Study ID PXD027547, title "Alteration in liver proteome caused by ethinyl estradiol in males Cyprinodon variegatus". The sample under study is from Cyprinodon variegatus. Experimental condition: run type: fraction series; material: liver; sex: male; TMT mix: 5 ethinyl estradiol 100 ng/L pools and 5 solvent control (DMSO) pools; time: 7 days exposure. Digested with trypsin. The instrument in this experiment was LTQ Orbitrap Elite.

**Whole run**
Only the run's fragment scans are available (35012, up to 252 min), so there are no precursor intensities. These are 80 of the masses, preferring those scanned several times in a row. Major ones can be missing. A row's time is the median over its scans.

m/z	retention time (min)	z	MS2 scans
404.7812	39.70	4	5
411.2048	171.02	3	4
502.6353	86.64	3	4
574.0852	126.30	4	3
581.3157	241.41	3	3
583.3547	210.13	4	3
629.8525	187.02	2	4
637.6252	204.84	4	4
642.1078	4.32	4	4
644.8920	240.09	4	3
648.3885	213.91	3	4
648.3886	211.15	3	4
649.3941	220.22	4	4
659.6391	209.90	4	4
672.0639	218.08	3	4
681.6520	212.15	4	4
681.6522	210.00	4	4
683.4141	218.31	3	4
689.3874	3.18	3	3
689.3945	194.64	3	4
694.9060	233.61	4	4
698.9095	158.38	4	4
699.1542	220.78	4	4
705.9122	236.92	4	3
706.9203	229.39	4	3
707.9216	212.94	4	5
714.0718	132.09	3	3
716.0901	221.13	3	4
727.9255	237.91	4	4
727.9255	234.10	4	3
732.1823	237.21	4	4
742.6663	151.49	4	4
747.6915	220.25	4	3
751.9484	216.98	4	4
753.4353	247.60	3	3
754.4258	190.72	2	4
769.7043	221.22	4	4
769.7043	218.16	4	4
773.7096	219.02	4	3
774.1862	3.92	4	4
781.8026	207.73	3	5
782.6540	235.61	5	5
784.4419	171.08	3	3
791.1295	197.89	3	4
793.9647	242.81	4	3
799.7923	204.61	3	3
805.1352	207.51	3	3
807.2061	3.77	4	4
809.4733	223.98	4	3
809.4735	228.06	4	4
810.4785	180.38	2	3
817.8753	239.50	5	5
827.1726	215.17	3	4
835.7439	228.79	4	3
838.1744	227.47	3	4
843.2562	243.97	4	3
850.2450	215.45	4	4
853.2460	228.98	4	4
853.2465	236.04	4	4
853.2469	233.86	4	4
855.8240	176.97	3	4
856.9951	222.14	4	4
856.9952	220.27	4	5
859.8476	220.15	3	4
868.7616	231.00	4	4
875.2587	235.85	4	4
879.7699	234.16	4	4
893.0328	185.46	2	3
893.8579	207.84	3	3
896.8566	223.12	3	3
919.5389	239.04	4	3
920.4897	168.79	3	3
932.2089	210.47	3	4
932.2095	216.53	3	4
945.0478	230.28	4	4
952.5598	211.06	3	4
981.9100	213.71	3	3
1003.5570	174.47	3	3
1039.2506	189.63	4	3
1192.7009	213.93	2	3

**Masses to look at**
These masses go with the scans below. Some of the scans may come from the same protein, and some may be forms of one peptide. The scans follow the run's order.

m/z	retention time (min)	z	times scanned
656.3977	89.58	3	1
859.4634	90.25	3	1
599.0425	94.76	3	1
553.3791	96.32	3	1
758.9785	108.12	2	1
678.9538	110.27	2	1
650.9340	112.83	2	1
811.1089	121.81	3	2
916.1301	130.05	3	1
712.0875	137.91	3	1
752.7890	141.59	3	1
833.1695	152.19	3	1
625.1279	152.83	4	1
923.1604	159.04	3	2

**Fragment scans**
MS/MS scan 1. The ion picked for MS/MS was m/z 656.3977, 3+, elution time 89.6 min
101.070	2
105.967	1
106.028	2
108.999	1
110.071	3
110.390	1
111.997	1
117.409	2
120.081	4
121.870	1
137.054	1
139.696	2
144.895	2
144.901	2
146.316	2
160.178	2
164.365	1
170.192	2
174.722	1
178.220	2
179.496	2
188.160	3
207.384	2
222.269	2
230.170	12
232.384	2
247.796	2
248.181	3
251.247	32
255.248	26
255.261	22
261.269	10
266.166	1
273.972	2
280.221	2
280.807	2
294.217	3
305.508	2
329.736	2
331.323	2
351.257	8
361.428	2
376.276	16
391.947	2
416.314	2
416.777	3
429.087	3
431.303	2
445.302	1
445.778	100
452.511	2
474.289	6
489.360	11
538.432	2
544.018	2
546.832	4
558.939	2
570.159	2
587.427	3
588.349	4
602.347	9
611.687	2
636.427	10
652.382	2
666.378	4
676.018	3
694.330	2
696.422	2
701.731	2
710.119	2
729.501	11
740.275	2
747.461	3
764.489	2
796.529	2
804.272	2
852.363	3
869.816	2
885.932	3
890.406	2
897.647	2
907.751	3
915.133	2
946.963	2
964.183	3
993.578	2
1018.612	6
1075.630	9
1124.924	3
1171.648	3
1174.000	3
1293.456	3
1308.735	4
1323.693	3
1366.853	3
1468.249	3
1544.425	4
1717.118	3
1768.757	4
Matched peaks: 101.070 (immonium Q); 120.081 (immonium F); 230.170 (tag ion); 294.217 (b1^2+); 329.736 (b2^2+); 376.276 (y1); 474.289 (b5^2+); 489.360 (y2); 587.427 (b1); 602.347 (b8^2+); 636.427 (y3); 666.378 (b9^2+); 729.501 (b3); 747.461 (y4-17); 764.489 (y4); 1018.612 (b6); 1075.630 (b7)
Best match: [+229.1629]-K[+229.1629]AAMSAGQQFIK[+229.1629], 0.99
Source protein: Scinderin like b (A0A3Q2DR80)

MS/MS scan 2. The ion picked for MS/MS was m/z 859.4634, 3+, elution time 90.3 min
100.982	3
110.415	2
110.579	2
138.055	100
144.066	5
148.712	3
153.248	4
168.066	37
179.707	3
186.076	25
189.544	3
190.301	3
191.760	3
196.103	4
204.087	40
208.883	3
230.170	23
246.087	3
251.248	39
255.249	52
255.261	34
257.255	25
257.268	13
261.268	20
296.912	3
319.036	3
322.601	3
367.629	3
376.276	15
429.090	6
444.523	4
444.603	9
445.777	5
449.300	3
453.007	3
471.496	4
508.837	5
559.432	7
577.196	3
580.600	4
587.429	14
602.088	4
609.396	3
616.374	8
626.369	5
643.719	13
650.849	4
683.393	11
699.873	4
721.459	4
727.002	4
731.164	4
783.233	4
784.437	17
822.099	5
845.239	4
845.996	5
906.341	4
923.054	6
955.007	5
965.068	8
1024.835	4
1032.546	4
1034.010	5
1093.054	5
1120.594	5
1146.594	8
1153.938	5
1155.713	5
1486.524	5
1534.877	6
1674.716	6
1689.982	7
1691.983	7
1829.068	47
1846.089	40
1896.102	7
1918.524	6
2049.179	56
Matched peaks: 138.055 (HexNAc fragment oxonium); 144.066 (HexNAc fragment oxonium); 168.066 (HexNAc-2H2O oxonium); 186.076 (HexNAc-H2O oxonium); 204.087 (HexNAc oxonium); 230.170 (tag ion); 376.276 (y1); 559.432 (a1); 587.429 (b1); 626.369 (y3); 683.393 (y4); 784.437 (y5); 1032.546 (y7); 1146.594 (y8); 1846.089 (Y0); 2049.179 (Y1)
Best match: [+229.1629]-K[+229.1629]LN[+730.2644]FTTGSYK[+229.1629], 0.90
Source protein: Alpha-galactosidase (A0A3Q2CIR8)

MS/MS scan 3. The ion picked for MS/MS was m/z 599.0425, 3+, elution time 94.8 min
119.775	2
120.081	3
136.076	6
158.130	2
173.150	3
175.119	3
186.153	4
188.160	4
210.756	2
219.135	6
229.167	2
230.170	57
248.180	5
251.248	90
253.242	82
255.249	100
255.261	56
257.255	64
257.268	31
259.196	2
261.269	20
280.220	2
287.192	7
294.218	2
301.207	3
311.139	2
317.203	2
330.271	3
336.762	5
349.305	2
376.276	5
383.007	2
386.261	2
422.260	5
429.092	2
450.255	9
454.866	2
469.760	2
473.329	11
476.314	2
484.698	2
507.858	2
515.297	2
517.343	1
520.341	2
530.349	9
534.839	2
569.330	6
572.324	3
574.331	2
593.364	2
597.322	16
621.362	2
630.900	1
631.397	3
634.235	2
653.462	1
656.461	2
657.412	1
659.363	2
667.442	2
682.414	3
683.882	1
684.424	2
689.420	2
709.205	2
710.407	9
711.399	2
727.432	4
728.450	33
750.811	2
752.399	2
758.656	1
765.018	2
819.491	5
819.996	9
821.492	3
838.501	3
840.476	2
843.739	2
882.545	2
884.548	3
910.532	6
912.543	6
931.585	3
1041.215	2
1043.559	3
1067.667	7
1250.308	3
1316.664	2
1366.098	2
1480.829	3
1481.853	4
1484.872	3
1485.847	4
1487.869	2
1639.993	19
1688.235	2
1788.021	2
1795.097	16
Matched peaks: 120.081 (immonium F); 136.076 (immonium Y); 230.170 (tag ion); 259.196 (a1); 287.192 (b1); 376.276 (y1); 422.260 (a2); 450.255 (b2); 473.329 (y2); 530.349 (y3); 534.839 (y6-17^2+); 569.330 (a3); 593.364 (parent-17^3+); 597.322 (b3); 631.397 (y4); 682.414 (a4); 710.407 (b4); 728.450 (y5); 1067.667 (b5); 1795.097 (parent)
Best match: [+229.1629]-GYFIK[+229.1629]PTGPK[+229.1629], 0.99
Source protein: START domain-containing protein 10 (A0A3Q2DM02)

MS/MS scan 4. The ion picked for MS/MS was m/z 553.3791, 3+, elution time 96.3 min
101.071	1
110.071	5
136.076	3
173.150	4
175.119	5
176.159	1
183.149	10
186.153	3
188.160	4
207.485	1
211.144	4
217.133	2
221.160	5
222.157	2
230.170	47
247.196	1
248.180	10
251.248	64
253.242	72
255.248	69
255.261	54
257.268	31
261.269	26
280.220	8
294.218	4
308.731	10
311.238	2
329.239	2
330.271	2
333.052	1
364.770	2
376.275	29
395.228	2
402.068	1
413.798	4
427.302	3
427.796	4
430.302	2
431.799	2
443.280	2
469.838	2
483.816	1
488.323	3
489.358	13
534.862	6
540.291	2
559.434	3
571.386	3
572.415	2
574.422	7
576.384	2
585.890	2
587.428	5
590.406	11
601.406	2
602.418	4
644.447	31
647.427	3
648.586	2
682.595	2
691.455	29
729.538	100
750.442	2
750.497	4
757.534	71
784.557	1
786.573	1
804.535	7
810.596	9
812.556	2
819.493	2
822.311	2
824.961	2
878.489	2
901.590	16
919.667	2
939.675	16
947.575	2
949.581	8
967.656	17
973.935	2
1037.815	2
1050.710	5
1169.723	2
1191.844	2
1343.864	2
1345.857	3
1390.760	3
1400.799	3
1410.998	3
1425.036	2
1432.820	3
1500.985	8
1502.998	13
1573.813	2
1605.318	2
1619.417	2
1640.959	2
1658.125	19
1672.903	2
Matched peaks: 230.170 (tag ion); 294.218 (b1^2+); 376.275 (y1); 427.796 (b4^2+); 489.358 (y2); 534.862 (b6^2+); 559.434 (a1); 576.384 (b7-18^2+); 587.428 (b1); 590.406 (y3); 644.447 (b2); 691.455 (y4); 729.538 (a3); 757.534 (b3); 804.535 (y5); 901.590 (y6); 1050.710 (b6-18); 1658.125 (parent)
Best match: [+229.1629]-K[+229.1629]GLPITTIK[+229.1629], 0.99
Source protein: Scinderin like b (A0A3Q2DR80)

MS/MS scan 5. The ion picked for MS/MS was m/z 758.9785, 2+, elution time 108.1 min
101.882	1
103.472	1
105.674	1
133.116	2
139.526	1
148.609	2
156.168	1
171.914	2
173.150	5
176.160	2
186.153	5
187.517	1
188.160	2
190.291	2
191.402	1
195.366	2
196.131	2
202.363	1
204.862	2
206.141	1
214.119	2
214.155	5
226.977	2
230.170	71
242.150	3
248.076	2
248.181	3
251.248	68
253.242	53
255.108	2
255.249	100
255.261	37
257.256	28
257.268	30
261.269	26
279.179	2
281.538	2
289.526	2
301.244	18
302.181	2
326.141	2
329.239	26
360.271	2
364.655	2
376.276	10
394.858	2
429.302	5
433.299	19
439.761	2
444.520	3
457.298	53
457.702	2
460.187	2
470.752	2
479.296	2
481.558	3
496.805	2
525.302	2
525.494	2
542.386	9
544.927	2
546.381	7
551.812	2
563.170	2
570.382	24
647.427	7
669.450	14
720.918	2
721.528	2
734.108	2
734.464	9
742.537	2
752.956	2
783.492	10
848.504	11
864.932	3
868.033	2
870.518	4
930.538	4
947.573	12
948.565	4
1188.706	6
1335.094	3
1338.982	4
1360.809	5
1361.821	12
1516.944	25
Matched peaks: 230.170 (tag ion); 301.244 (a1); 329.239 (b1); 376.276 (y1); 429.302 (a2); 433.299 (y2); 457.298 (b2); 542.386 (a3); 546.381 (y3); 570.382 (b3); 647.427 (y4); 669.450 (b4); 734.464 (y5); 783.492 (b5); 848.504 (y6); 870.518 (b6); 930.538 (y7-17); 947.573 (y7); 1188.706 (y9); 1516.944 (parent)
Best match: [+229.1629]-VQIVNSTLGK[+229.1629], 0.99
Source protein: 2-amino-3-ketobutyrate coenzyme A ligase, mitochondrial (A0A3Q2C8Y7)

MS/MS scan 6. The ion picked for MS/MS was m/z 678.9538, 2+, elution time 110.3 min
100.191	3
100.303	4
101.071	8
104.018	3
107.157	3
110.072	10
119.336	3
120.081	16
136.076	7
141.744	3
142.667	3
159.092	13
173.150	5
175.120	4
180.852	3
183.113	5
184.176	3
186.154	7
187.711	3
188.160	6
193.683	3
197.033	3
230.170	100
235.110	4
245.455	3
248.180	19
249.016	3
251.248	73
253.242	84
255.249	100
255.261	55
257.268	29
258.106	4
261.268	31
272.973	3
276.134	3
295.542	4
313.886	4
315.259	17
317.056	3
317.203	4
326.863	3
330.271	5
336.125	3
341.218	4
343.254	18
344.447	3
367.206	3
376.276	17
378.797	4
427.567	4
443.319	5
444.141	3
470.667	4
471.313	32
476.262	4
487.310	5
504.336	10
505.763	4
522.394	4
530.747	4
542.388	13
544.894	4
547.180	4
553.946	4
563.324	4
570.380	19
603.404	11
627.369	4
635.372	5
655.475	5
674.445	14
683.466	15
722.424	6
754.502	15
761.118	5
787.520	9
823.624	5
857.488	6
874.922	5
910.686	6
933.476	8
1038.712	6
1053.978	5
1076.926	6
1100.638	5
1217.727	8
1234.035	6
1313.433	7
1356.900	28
Matched peaks: 101.071 (immonium Q); 230.170 (tag ion); 315.259 (a1); 343.254 (b1); 376.276 (y1); 443.319 (a2); 471.313 (b2); 487.310 (y2-17); 504.336 (y2); 542.388 (a3); 570.380 (b3); 603.404 (y3); 655.475 (a4); 674.445 (y4); 683.466 (b4); 754.502 (b5); 787.520 (y5); 1356.900 (parent)
Best match: [+229.1629]-LQVIAVQK[+229.1629], 0.90
Source protein: Scavenger receptor class B, member 2c (A0A3Q2CKP0)

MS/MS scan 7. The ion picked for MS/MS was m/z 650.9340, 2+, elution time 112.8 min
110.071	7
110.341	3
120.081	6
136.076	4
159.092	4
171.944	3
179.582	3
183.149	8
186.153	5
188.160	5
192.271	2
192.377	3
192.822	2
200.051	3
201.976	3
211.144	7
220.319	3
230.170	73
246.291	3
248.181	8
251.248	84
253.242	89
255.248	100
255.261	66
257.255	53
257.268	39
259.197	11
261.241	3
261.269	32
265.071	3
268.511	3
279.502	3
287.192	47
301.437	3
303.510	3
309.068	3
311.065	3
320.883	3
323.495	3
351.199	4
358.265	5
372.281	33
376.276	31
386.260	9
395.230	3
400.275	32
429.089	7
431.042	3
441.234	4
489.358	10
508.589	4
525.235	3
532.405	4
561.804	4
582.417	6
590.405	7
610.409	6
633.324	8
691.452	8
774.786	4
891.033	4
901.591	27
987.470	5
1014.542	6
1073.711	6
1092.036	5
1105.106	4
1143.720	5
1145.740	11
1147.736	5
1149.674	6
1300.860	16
Against scan 4, the neutral mass is about 357.26 Da lighter. Recurring here: that scan's y1, y2, y3, y4 and y6. Shifted by that mass: scan 4's b2 to 287.192 (b1 here), b3 to 400.275 (b2 here).
Matched peaks: 230.170 (tag ion); 259.197 (a1); 287.192 (b1); 358.265 (y1-18); 372.281 (a2); 376.276 (y1); 400.275 (b2); 489.358 (y2); 582.417 (a4); 590.405 (y3); 610.409 (b4); 691.452 (y4); 901.591 (y6); 1300.860 (parent)
Best match: [+229.1629]-GLPITTIK[+229.1629], 0.99
Source protein: Scinderin like b (A0A3Q2DR80)

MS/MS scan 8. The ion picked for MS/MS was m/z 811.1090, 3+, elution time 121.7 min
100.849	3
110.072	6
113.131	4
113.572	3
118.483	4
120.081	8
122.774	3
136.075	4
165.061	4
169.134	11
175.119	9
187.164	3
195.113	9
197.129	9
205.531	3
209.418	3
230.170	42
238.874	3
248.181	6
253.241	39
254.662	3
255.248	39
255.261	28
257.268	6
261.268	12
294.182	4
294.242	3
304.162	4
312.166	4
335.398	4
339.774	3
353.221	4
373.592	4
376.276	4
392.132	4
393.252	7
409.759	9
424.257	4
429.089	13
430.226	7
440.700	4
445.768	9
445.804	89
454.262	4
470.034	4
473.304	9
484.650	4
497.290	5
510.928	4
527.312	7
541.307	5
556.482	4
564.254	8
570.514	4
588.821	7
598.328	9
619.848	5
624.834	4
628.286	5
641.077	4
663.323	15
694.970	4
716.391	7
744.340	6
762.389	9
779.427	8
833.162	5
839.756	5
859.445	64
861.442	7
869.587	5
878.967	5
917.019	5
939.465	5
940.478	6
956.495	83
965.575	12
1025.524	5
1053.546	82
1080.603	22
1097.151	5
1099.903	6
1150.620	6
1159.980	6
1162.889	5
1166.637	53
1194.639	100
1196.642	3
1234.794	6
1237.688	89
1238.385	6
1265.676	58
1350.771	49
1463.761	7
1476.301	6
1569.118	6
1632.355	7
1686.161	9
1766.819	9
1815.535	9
Matched peaks: 120.081 (immonium F); 136.075 (immonium Y); 169.134 (int(PV-28)); 175.119 (y1); 195.113 (int(PP)); 197.129 (int(PV)); 230.170 (tag ion); 294.182 (int(PPV)); 353.221 (int(PVVG)); 393.252 (int(PPVV)); 430.226 (y8^2+); 473.304 (b2); 497.290 (b6^2+); 564.254 (y5); 588.821 (b8-18^2+); 624.834 (b9-17^2+); 663.323 (y6); 716.391 (b4-17); 762.389 (y7); 859.445 (y8); 939.465 (y9-17); 956.495 (y9); 1053.546 (y10); 1080.603 (b7); 1166.637 (y11); 1194.639 (b8); 1237.688 (y12); 1265.676 (b9)
Best match: [+229.1629]-SRPYLFSNALPPPVVGC[+57.0215]ATR, 0.99
Source protein: 2-amino-3-ketobutyrate coenzyme A ligase, mitochondrial (A0A3Q2C8Y7)

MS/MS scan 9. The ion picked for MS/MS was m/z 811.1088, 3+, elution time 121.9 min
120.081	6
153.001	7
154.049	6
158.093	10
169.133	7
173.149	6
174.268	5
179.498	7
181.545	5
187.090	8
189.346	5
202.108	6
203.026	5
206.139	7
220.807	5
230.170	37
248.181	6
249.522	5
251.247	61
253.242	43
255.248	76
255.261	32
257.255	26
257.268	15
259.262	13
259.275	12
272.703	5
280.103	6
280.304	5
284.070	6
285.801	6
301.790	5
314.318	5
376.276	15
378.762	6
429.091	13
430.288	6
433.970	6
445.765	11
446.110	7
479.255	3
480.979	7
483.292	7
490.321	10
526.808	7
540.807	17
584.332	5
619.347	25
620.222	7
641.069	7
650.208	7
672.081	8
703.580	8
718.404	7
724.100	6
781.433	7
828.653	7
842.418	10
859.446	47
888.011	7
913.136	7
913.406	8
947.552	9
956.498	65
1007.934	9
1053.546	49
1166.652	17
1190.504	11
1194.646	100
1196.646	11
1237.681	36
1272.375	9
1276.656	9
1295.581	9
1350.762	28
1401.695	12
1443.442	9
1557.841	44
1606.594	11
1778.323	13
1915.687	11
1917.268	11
Same precursor as scan 8 and at about the same time. The peaks in common include scan 8's b8, y8, y9, y10, y11 and y12.
Matched peaks: 120.081 (immonium F); 158.093 (y1-17); 230.170 (tag ion); 540.807 (b7^2+); 619.347 (y12^2+); 842.418 (y8-17); 859.446 (y8); 956.498 (y9); 1053.546 (y10); 1166.652 (y11); 1194.646 (b8); 1237.681 (y12)
Best match: [+229.1629]-SRPYLFSNALPPPVVGC[+57.0215]ATR, 0.90
Source protein: 2-amino-3-ketobutyrate coenzyme A ligase, mitochondrial (A0A3Q2C8Y7)

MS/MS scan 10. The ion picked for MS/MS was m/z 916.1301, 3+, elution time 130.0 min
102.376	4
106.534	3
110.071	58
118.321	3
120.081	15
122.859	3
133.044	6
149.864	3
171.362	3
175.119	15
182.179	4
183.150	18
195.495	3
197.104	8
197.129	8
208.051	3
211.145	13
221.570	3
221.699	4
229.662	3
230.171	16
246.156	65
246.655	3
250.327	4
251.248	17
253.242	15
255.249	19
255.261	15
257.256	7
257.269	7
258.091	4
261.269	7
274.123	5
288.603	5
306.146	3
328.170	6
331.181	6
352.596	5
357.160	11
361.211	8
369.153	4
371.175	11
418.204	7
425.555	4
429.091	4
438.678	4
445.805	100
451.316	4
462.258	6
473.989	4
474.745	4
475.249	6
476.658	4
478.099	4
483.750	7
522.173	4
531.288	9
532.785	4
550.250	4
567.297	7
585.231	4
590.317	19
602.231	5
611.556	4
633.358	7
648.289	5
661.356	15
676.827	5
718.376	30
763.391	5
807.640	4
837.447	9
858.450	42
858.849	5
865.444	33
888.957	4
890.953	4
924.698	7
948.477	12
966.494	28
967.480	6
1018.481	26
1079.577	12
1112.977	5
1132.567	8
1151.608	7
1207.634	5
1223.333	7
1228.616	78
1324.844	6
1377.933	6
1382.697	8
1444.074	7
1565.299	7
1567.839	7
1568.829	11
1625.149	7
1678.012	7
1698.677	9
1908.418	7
Matched peaks: 110.071 (immonium H); 120.081 (immonium F); 133.044 (immonium C(cam)); 175.119 (y1); 183.150 (int(PI-28)); 197.129 (int(PV)); 211.145 (int(PI)); 230.171 (tag ion); 246.156 (y2); 258.091 (int(C[+57.0215]P)); 274.123 (int(IC[+57.0215])); 306.146 (int(GFT)); 328.170 (int(PVM)); 357.160 (int(C[+57.0215]PV)); 361.211 (b1); 369.153 (int(GSSH)); 371.175 (int(PIC[+57.0215])); 418.204 (y4); 462.258 (b2); 531.288 (y5); 567.297 (int(PIC[+57.0215]PV)); 590.317 (b3); 633.358 (a4); 661.356 (b4); 718.376 (b5); 837.447 (a6); 858.450 (y8); 865.444 (b6); 890.953 (y17^2+); 948.477 (b7-18); 966.494 (b7); 1018.481 (y9); 1079.577 (b8); 1207.634 (b10); 1228.616 (y11)
Best match: [+229.1629]-MTQAGFTIAGSSHPIC[+57.0215]PVMLGDAR, 0.99
Source protein: 2-amino-3-ketobutyrate coenzyme A ligase, mitochondrial (A0A3Q2C8Y7)

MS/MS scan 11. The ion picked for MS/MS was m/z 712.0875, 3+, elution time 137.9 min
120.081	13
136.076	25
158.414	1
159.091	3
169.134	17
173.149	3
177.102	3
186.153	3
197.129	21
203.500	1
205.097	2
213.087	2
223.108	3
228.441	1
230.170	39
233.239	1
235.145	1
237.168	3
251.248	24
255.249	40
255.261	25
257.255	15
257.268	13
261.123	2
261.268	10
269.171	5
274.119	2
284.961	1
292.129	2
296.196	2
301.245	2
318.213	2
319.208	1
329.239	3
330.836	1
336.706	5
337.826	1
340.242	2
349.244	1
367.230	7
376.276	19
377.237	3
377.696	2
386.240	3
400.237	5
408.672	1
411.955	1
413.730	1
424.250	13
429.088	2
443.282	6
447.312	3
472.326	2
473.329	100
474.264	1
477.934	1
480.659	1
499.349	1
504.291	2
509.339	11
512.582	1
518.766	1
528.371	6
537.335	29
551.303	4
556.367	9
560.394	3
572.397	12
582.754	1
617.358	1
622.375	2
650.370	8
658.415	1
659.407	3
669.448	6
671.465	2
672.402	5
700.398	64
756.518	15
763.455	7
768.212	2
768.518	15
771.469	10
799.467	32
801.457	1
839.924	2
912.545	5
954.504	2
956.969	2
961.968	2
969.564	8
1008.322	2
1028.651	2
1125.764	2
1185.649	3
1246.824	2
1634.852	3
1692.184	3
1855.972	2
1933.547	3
Matched peaks: 120.081 (immonium F); 136.076 (immonium Y); 169.134 (int(PV-28)); 177.102 (int(GF-28)); 197.129 (int(PV)); 205.097 (int(GF)); 230.170 (tag ion); 237.168 (y2^2+); 261.123 (int(YP)); 269.171 (b3^2+); 274.119 (int(GFS-18)); 292.129 (int(GFS)); 296.196 (int(PVV)); 367.230 (b1); 376.276 (y1); 400.237 (b5^2+); 424.250 (b2); 473.329 (y2); 509.339 (a3); 537.335 (b3); 572.397 (y3); 671.465 (y4); 672.402 (a4); 700.398 (b4); 768.518 (y5); 771.469 (a5); 799.467 (b5); 912.545 (b6); 969.564 (b7)
Best match: [+229.1629]-HGIYVIGFSYPVVPK[+229.1629], 0.99
Source protein: 2-amino-3-ketobutyrate coenzyme A ligase, mitochondrial (A0A3Q2C8Y7)
Likely co-fragmented peptide: [+229.1629]-FSSVIWPK[+229.1629], 2+, precursor 711.43. Ions: 551.303 (b3); 650.370 (b4); 659.407 (y3); 763.455 (b5)

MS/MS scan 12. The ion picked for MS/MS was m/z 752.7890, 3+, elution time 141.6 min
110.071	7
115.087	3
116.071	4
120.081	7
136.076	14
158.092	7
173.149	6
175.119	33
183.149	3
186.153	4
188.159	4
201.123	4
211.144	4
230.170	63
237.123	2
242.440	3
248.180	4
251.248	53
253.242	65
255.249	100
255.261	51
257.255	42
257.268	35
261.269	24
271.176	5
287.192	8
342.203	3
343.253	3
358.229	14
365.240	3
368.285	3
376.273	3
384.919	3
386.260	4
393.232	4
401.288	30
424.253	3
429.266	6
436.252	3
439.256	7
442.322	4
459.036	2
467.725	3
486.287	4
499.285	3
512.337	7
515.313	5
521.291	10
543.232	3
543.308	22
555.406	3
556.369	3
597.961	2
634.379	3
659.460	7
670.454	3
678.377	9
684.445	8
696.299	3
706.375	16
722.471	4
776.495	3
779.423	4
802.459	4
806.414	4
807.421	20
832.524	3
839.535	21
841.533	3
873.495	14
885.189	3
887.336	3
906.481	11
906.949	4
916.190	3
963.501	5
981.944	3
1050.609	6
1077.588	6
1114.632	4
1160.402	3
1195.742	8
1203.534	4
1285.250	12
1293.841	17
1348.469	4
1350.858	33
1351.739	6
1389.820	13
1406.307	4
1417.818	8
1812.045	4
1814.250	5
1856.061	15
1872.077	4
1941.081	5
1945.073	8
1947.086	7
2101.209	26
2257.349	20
Matched peaks: 136.076 (immonium Y); 158.092 (y1-17); 175.119 (y1); 230.170 (tag ion); 271.176 (y2-17); 287.192 (b1); 342.203 (int(LID)); 358.229 (b2); 401.288 (y3); 429.266 (b3); 439.256 (int(PLID)); 486.287 (b4); 499.285 (y4-17); 512.337 (int(GPK[+229.1629])); 515.313 (a5); 543.308 (b5); 678.377 (a6); 706.375 (b6); 779.423 (a7); 807.421 (b7); 839.535 (y7); 906.481 (b8); 963.501 (b9); 1293.841 (y9); 1350.858 (y10); 1389.820 (a11); 1417.818 (b11); 1856.061 (b15)
Best match: [+229.1629]-GAAGGYTVGPK[+229.1629]PLIDLLR, 0.99
Source protein: 2-amino-3-ketobutyrate coenzyme A ligase, mitochondrial (A0A3Q2C8Y7)

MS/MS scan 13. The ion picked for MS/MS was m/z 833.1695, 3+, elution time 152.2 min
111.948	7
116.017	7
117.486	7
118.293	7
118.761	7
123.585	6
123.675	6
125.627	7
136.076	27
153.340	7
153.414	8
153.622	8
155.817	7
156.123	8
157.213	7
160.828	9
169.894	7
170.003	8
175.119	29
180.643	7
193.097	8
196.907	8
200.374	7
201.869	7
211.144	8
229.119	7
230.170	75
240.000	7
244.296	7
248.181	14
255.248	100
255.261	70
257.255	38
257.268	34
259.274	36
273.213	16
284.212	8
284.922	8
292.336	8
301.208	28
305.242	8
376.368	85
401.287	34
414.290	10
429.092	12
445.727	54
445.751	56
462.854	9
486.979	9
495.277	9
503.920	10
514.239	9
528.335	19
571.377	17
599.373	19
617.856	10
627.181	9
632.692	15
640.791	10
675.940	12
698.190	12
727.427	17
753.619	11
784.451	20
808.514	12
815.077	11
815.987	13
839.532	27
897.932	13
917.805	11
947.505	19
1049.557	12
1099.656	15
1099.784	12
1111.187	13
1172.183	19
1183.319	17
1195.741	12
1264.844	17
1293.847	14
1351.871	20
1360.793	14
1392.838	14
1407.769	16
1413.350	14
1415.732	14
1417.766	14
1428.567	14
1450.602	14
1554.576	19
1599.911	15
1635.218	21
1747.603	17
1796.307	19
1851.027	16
Relative to scan 12, this peptide measures about 241.14 Da heavier. Shared peaks include scan 12's y1, y3, y7 and y9. Shifted by that mass: that scan's b1 to 528.335 (b4 here), b2 to 599.373 (b5 here), b4 to 727.427 (b7 here), b5 to 784.451 (b8 here), b6 to 947.505 (b9 here).
Matched peaks: 136.076 (immonium Y); 175.119 (y1); 230.170 (tag ion); 273.213 (a1); 301.208 (b1); 401.287 (y3); 414.290 (b2); 528.335 (b4); 571.377 (a5); 599.373 (b5); 675.940 (y10^2+); 727.427 (b7); 784.451 (b8); 839.532 (y7); 947.505 (b9); 1293.847 (y9)
Best match: [+229.1629]-ALGGAAGGYTVGPK[+229.1629]PLIDLLR, 0.99
Source protein: 2-amino-3-ketobutyrate coenzyme A ligase, mitochondrial (A0A3Q2C8Y7)

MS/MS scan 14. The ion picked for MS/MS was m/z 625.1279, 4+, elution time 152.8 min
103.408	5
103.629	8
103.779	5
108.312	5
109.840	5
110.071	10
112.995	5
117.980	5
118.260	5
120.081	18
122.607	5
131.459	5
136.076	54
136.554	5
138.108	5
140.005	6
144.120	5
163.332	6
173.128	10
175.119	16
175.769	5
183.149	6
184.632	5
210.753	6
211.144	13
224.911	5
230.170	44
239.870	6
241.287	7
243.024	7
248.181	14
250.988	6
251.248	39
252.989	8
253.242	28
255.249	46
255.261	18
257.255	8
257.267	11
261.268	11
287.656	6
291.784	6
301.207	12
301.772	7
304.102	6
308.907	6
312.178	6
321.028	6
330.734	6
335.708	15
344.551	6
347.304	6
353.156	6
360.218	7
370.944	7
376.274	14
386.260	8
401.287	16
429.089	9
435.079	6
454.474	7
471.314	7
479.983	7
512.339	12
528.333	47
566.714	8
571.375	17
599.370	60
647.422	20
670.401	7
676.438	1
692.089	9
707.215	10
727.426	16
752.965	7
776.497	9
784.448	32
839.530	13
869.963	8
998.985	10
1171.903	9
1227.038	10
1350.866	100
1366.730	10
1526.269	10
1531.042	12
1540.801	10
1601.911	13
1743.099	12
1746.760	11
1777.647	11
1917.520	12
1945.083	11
The same neutral mass as scan 13, in a different charge state. Recurring here: that scan's b1, b4, b5, b7, b8, y1, y3 and y7.
Matched peaks: 136.076 (immonium Y); 175.119 (y1); 230.170 (tag ion); 301.207 (b1); 401.287 (y3); 471.314 (b3); 512.339 (int(GPK[+229.1629])); 528.333 (b4); 571.375 (a5); 599.370 (b5); 647.422 (y9^2+); 670.401 (b6); 727.426 (b7); 784.448 (b8); 839.530 (y7); 1350.866 (y10)
Best match: [+229.1629]-ALGGAAGGYTVGPK[+229.1629]PLIDLLR, 0.99
Source protein: 2-amino-3-ketobutyrate coenzyme A ligase, mitochondrial (A0A3Q2C8Y7)

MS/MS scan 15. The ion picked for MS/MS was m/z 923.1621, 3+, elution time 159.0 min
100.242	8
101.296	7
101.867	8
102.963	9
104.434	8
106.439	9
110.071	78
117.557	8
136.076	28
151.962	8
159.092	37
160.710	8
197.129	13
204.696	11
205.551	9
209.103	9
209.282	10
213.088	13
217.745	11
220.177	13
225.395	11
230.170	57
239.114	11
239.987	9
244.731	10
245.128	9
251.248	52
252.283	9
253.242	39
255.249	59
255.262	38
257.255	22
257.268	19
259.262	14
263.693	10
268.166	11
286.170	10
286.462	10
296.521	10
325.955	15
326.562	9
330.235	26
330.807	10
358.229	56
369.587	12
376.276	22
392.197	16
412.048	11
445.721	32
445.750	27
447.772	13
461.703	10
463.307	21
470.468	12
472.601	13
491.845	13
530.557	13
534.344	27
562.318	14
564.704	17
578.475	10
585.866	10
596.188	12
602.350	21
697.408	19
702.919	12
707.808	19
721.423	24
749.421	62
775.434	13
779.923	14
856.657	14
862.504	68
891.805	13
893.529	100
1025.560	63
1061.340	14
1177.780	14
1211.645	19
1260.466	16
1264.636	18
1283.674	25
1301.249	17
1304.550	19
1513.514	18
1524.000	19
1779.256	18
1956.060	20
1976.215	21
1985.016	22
Matched peaks: 110.071 (immonium H); 136.076 (immonium Y); 159.092 (immonium W); 230.170 (tag ion); 268.166 (int(APV)); 330.235 (a1); 358.229 (b1); 376.276 (y1); 392.197 (int(PFF)); 463.307 (y2); 534.344 (y3); 602.350 (b3); 697.408 (y4); 721.423 (a4); 749.421 (b4); 862.504 (b5); 893.529 (y6); 1025.560 (b6); 1211.645 (b7)
Best match: [+229.1629]-QPFFLYWAPDATHAPVYASK[+229.1629], 0.99
Source protein: N-acetylgalactosamine-6-sulfatase (A0A3Q2E864)

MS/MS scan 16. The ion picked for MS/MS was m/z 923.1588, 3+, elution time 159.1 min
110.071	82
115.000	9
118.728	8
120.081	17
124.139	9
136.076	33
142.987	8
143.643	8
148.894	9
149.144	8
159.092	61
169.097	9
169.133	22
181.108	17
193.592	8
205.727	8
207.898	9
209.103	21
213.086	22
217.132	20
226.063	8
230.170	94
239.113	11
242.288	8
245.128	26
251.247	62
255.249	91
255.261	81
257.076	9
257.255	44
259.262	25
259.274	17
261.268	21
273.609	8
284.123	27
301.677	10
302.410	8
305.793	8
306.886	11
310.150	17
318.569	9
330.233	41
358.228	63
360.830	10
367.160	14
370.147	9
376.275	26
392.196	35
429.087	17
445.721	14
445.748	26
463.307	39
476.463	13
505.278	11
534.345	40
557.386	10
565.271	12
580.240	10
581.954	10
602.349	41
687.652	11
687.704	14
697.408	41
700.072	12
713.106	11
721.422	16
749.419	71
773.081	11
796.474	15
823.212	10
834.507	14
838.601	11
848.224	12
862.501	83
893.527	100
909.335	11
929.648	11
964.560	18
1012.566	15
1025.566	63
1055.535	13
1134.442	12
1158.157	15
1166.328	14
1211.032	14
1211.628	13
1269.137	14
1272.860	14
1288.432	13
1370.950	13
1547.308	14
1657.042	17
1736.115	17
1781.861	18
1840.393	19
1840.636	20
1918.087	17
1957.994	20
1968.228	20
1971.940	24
Same precursor as scan 15 and at about the same time. Recurring here: that scan's b4, b5, b6, y1, y2, y3, y4 and y6.
Matched peaks: 110.071 (immonium H); 120.081 (immonium F); 136.076 (immonium Y); 159.092 (immonium W); 230.170 (tag ion); 284.123 (int(APD)); 310.150 (int(ATH)); 330.233 (a1); 358.228 (b1); 376.275 (y1); 392.196 (int(PFF)); 463.307 (y2); 505.278 (int(PFFL)); 534.345 (y3); 602.349 (b3); 697.408 (y4); 721.422 (a4); 749.419 (b4); 796.474 (y5); 834.507 (a5); 862.501 (b5); 893.527 (y6); 964.560 (y7); 1025.566 (b6)
Best match: [+229.1629]-QPFFLYWAPDATHAPVYASK[+229.1629], 0.99
Source protein: N-acetylgalactosamine-6-sulfatase (A0A3Q2E864)

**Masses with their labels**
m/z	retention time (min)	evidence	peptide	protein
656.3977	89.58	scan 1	[+229.1629]-K[+229.1629]AAMSAGQQFIK[+229.1629]	Scinderin like b (A0A3Q2DR80)
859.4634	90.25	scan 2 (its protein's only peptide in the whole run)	[+229.1629]-K[+229.1629]LN[+730.2644]FTTGSYK[+229.1629]	Alpha-galactosidase (A0A3Q2CIR8) (rests on one peptide)
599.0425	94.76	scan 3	[+229.1629]-GYFIK[+229.1629]PTGPK[+229.1629]	START domain-containing protein 10 (A0A3Q2DM02)
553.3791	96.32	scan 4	[+229.1629]-K[+229.1629]GLPITTIK[+229.1629]	Scinderin like b (A0A3Q2DR80)
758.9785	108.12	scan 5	[+229.1629]-VQIVNSTLGK[+229.1629]	2-amino-3-ketobutyrate coenzyme A ligase, mitochondrial (A0A3Q2C8Y7)
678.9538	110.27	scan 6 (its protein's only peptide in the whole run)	[+229.1629]-LQVIAVQK[+229.1629]	Scavenger receptor class B, member 2c (A0A3Q2CKP0) (rests on one peptide)
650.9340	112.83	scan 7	[+229.1629]-GLPITTIK[+229.1629]	Scinderin like b (A0A3Q2DR80)
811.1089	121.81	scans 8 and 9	[+229.1629]-SRPYLFSNALPPPVVGC[+57.0215]ATR	2-amino-3-ketobutyrate coenzyme A ligase, mitochondrial (A0A3Q2C8Y7)
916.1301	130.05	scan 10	[+229.1629]-MTQAGFTIAGSSHPIC[+57.0215]PVMLGDAR	2-amino-3-ketobutyrate coenzyme A ligase, mitochondrial (A0A3Q2C8Y7)
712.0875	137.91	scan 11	[+229.1629]-HGIYVIGFSYPVVPK[+229.1629]	2-amino-3-ketobutyrate coenzyme A ligase, mitochondrial (A0A3Q2C8Y7)
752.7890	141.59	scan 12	[+229.1629]-GAAGGYTVGPK[+229.1629]PLIDLLR	2-amino-3-ketobutyrate coenzyme A ligase, mitochondrial (A0A3Q2C8Y7)
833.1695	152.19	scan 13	[+229.1629]-ALGGAAGGYTVGPK[+229.1629]PLIDLLR	2-amino-3-ketobutyrate coenzyme A ligase, mitochondrial (A0A3Q2C8Y7)
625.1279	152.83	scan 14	[+229.1629]-ALGGAAGGYTVGPK[+229.1629]PLIDLLR	2-amino-3-ketobutyrate coenzyme A ligase, mitochondrial (A0A3Q2C8Y7)
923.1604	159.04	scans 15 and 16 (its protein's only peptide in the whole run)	[+229.1629]-QPFFLYWAPDATHAPVYASK[+229.1629]	N-acetylgalactosamine-6-sulfatase (A0A3Q2E864) (rests on one peptide)

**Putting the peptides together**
- Scans 1, 4 and 7: 3 peptides of Scinderin like b (A0A3Q2DR80). These scans cover residues 284-295 and 630-638 of its 670 residues.
- Scans 5, 8, 9, 10, 11, 12, 13 and 14: 6 peptides of 2-amino-3-ketobutyrate coenzyme A ligase, mitochondrial (A0A3Q2C8Y7). These scans cover residues 264-294, 297-316, 342-365 and 377-391 of its 427 residues.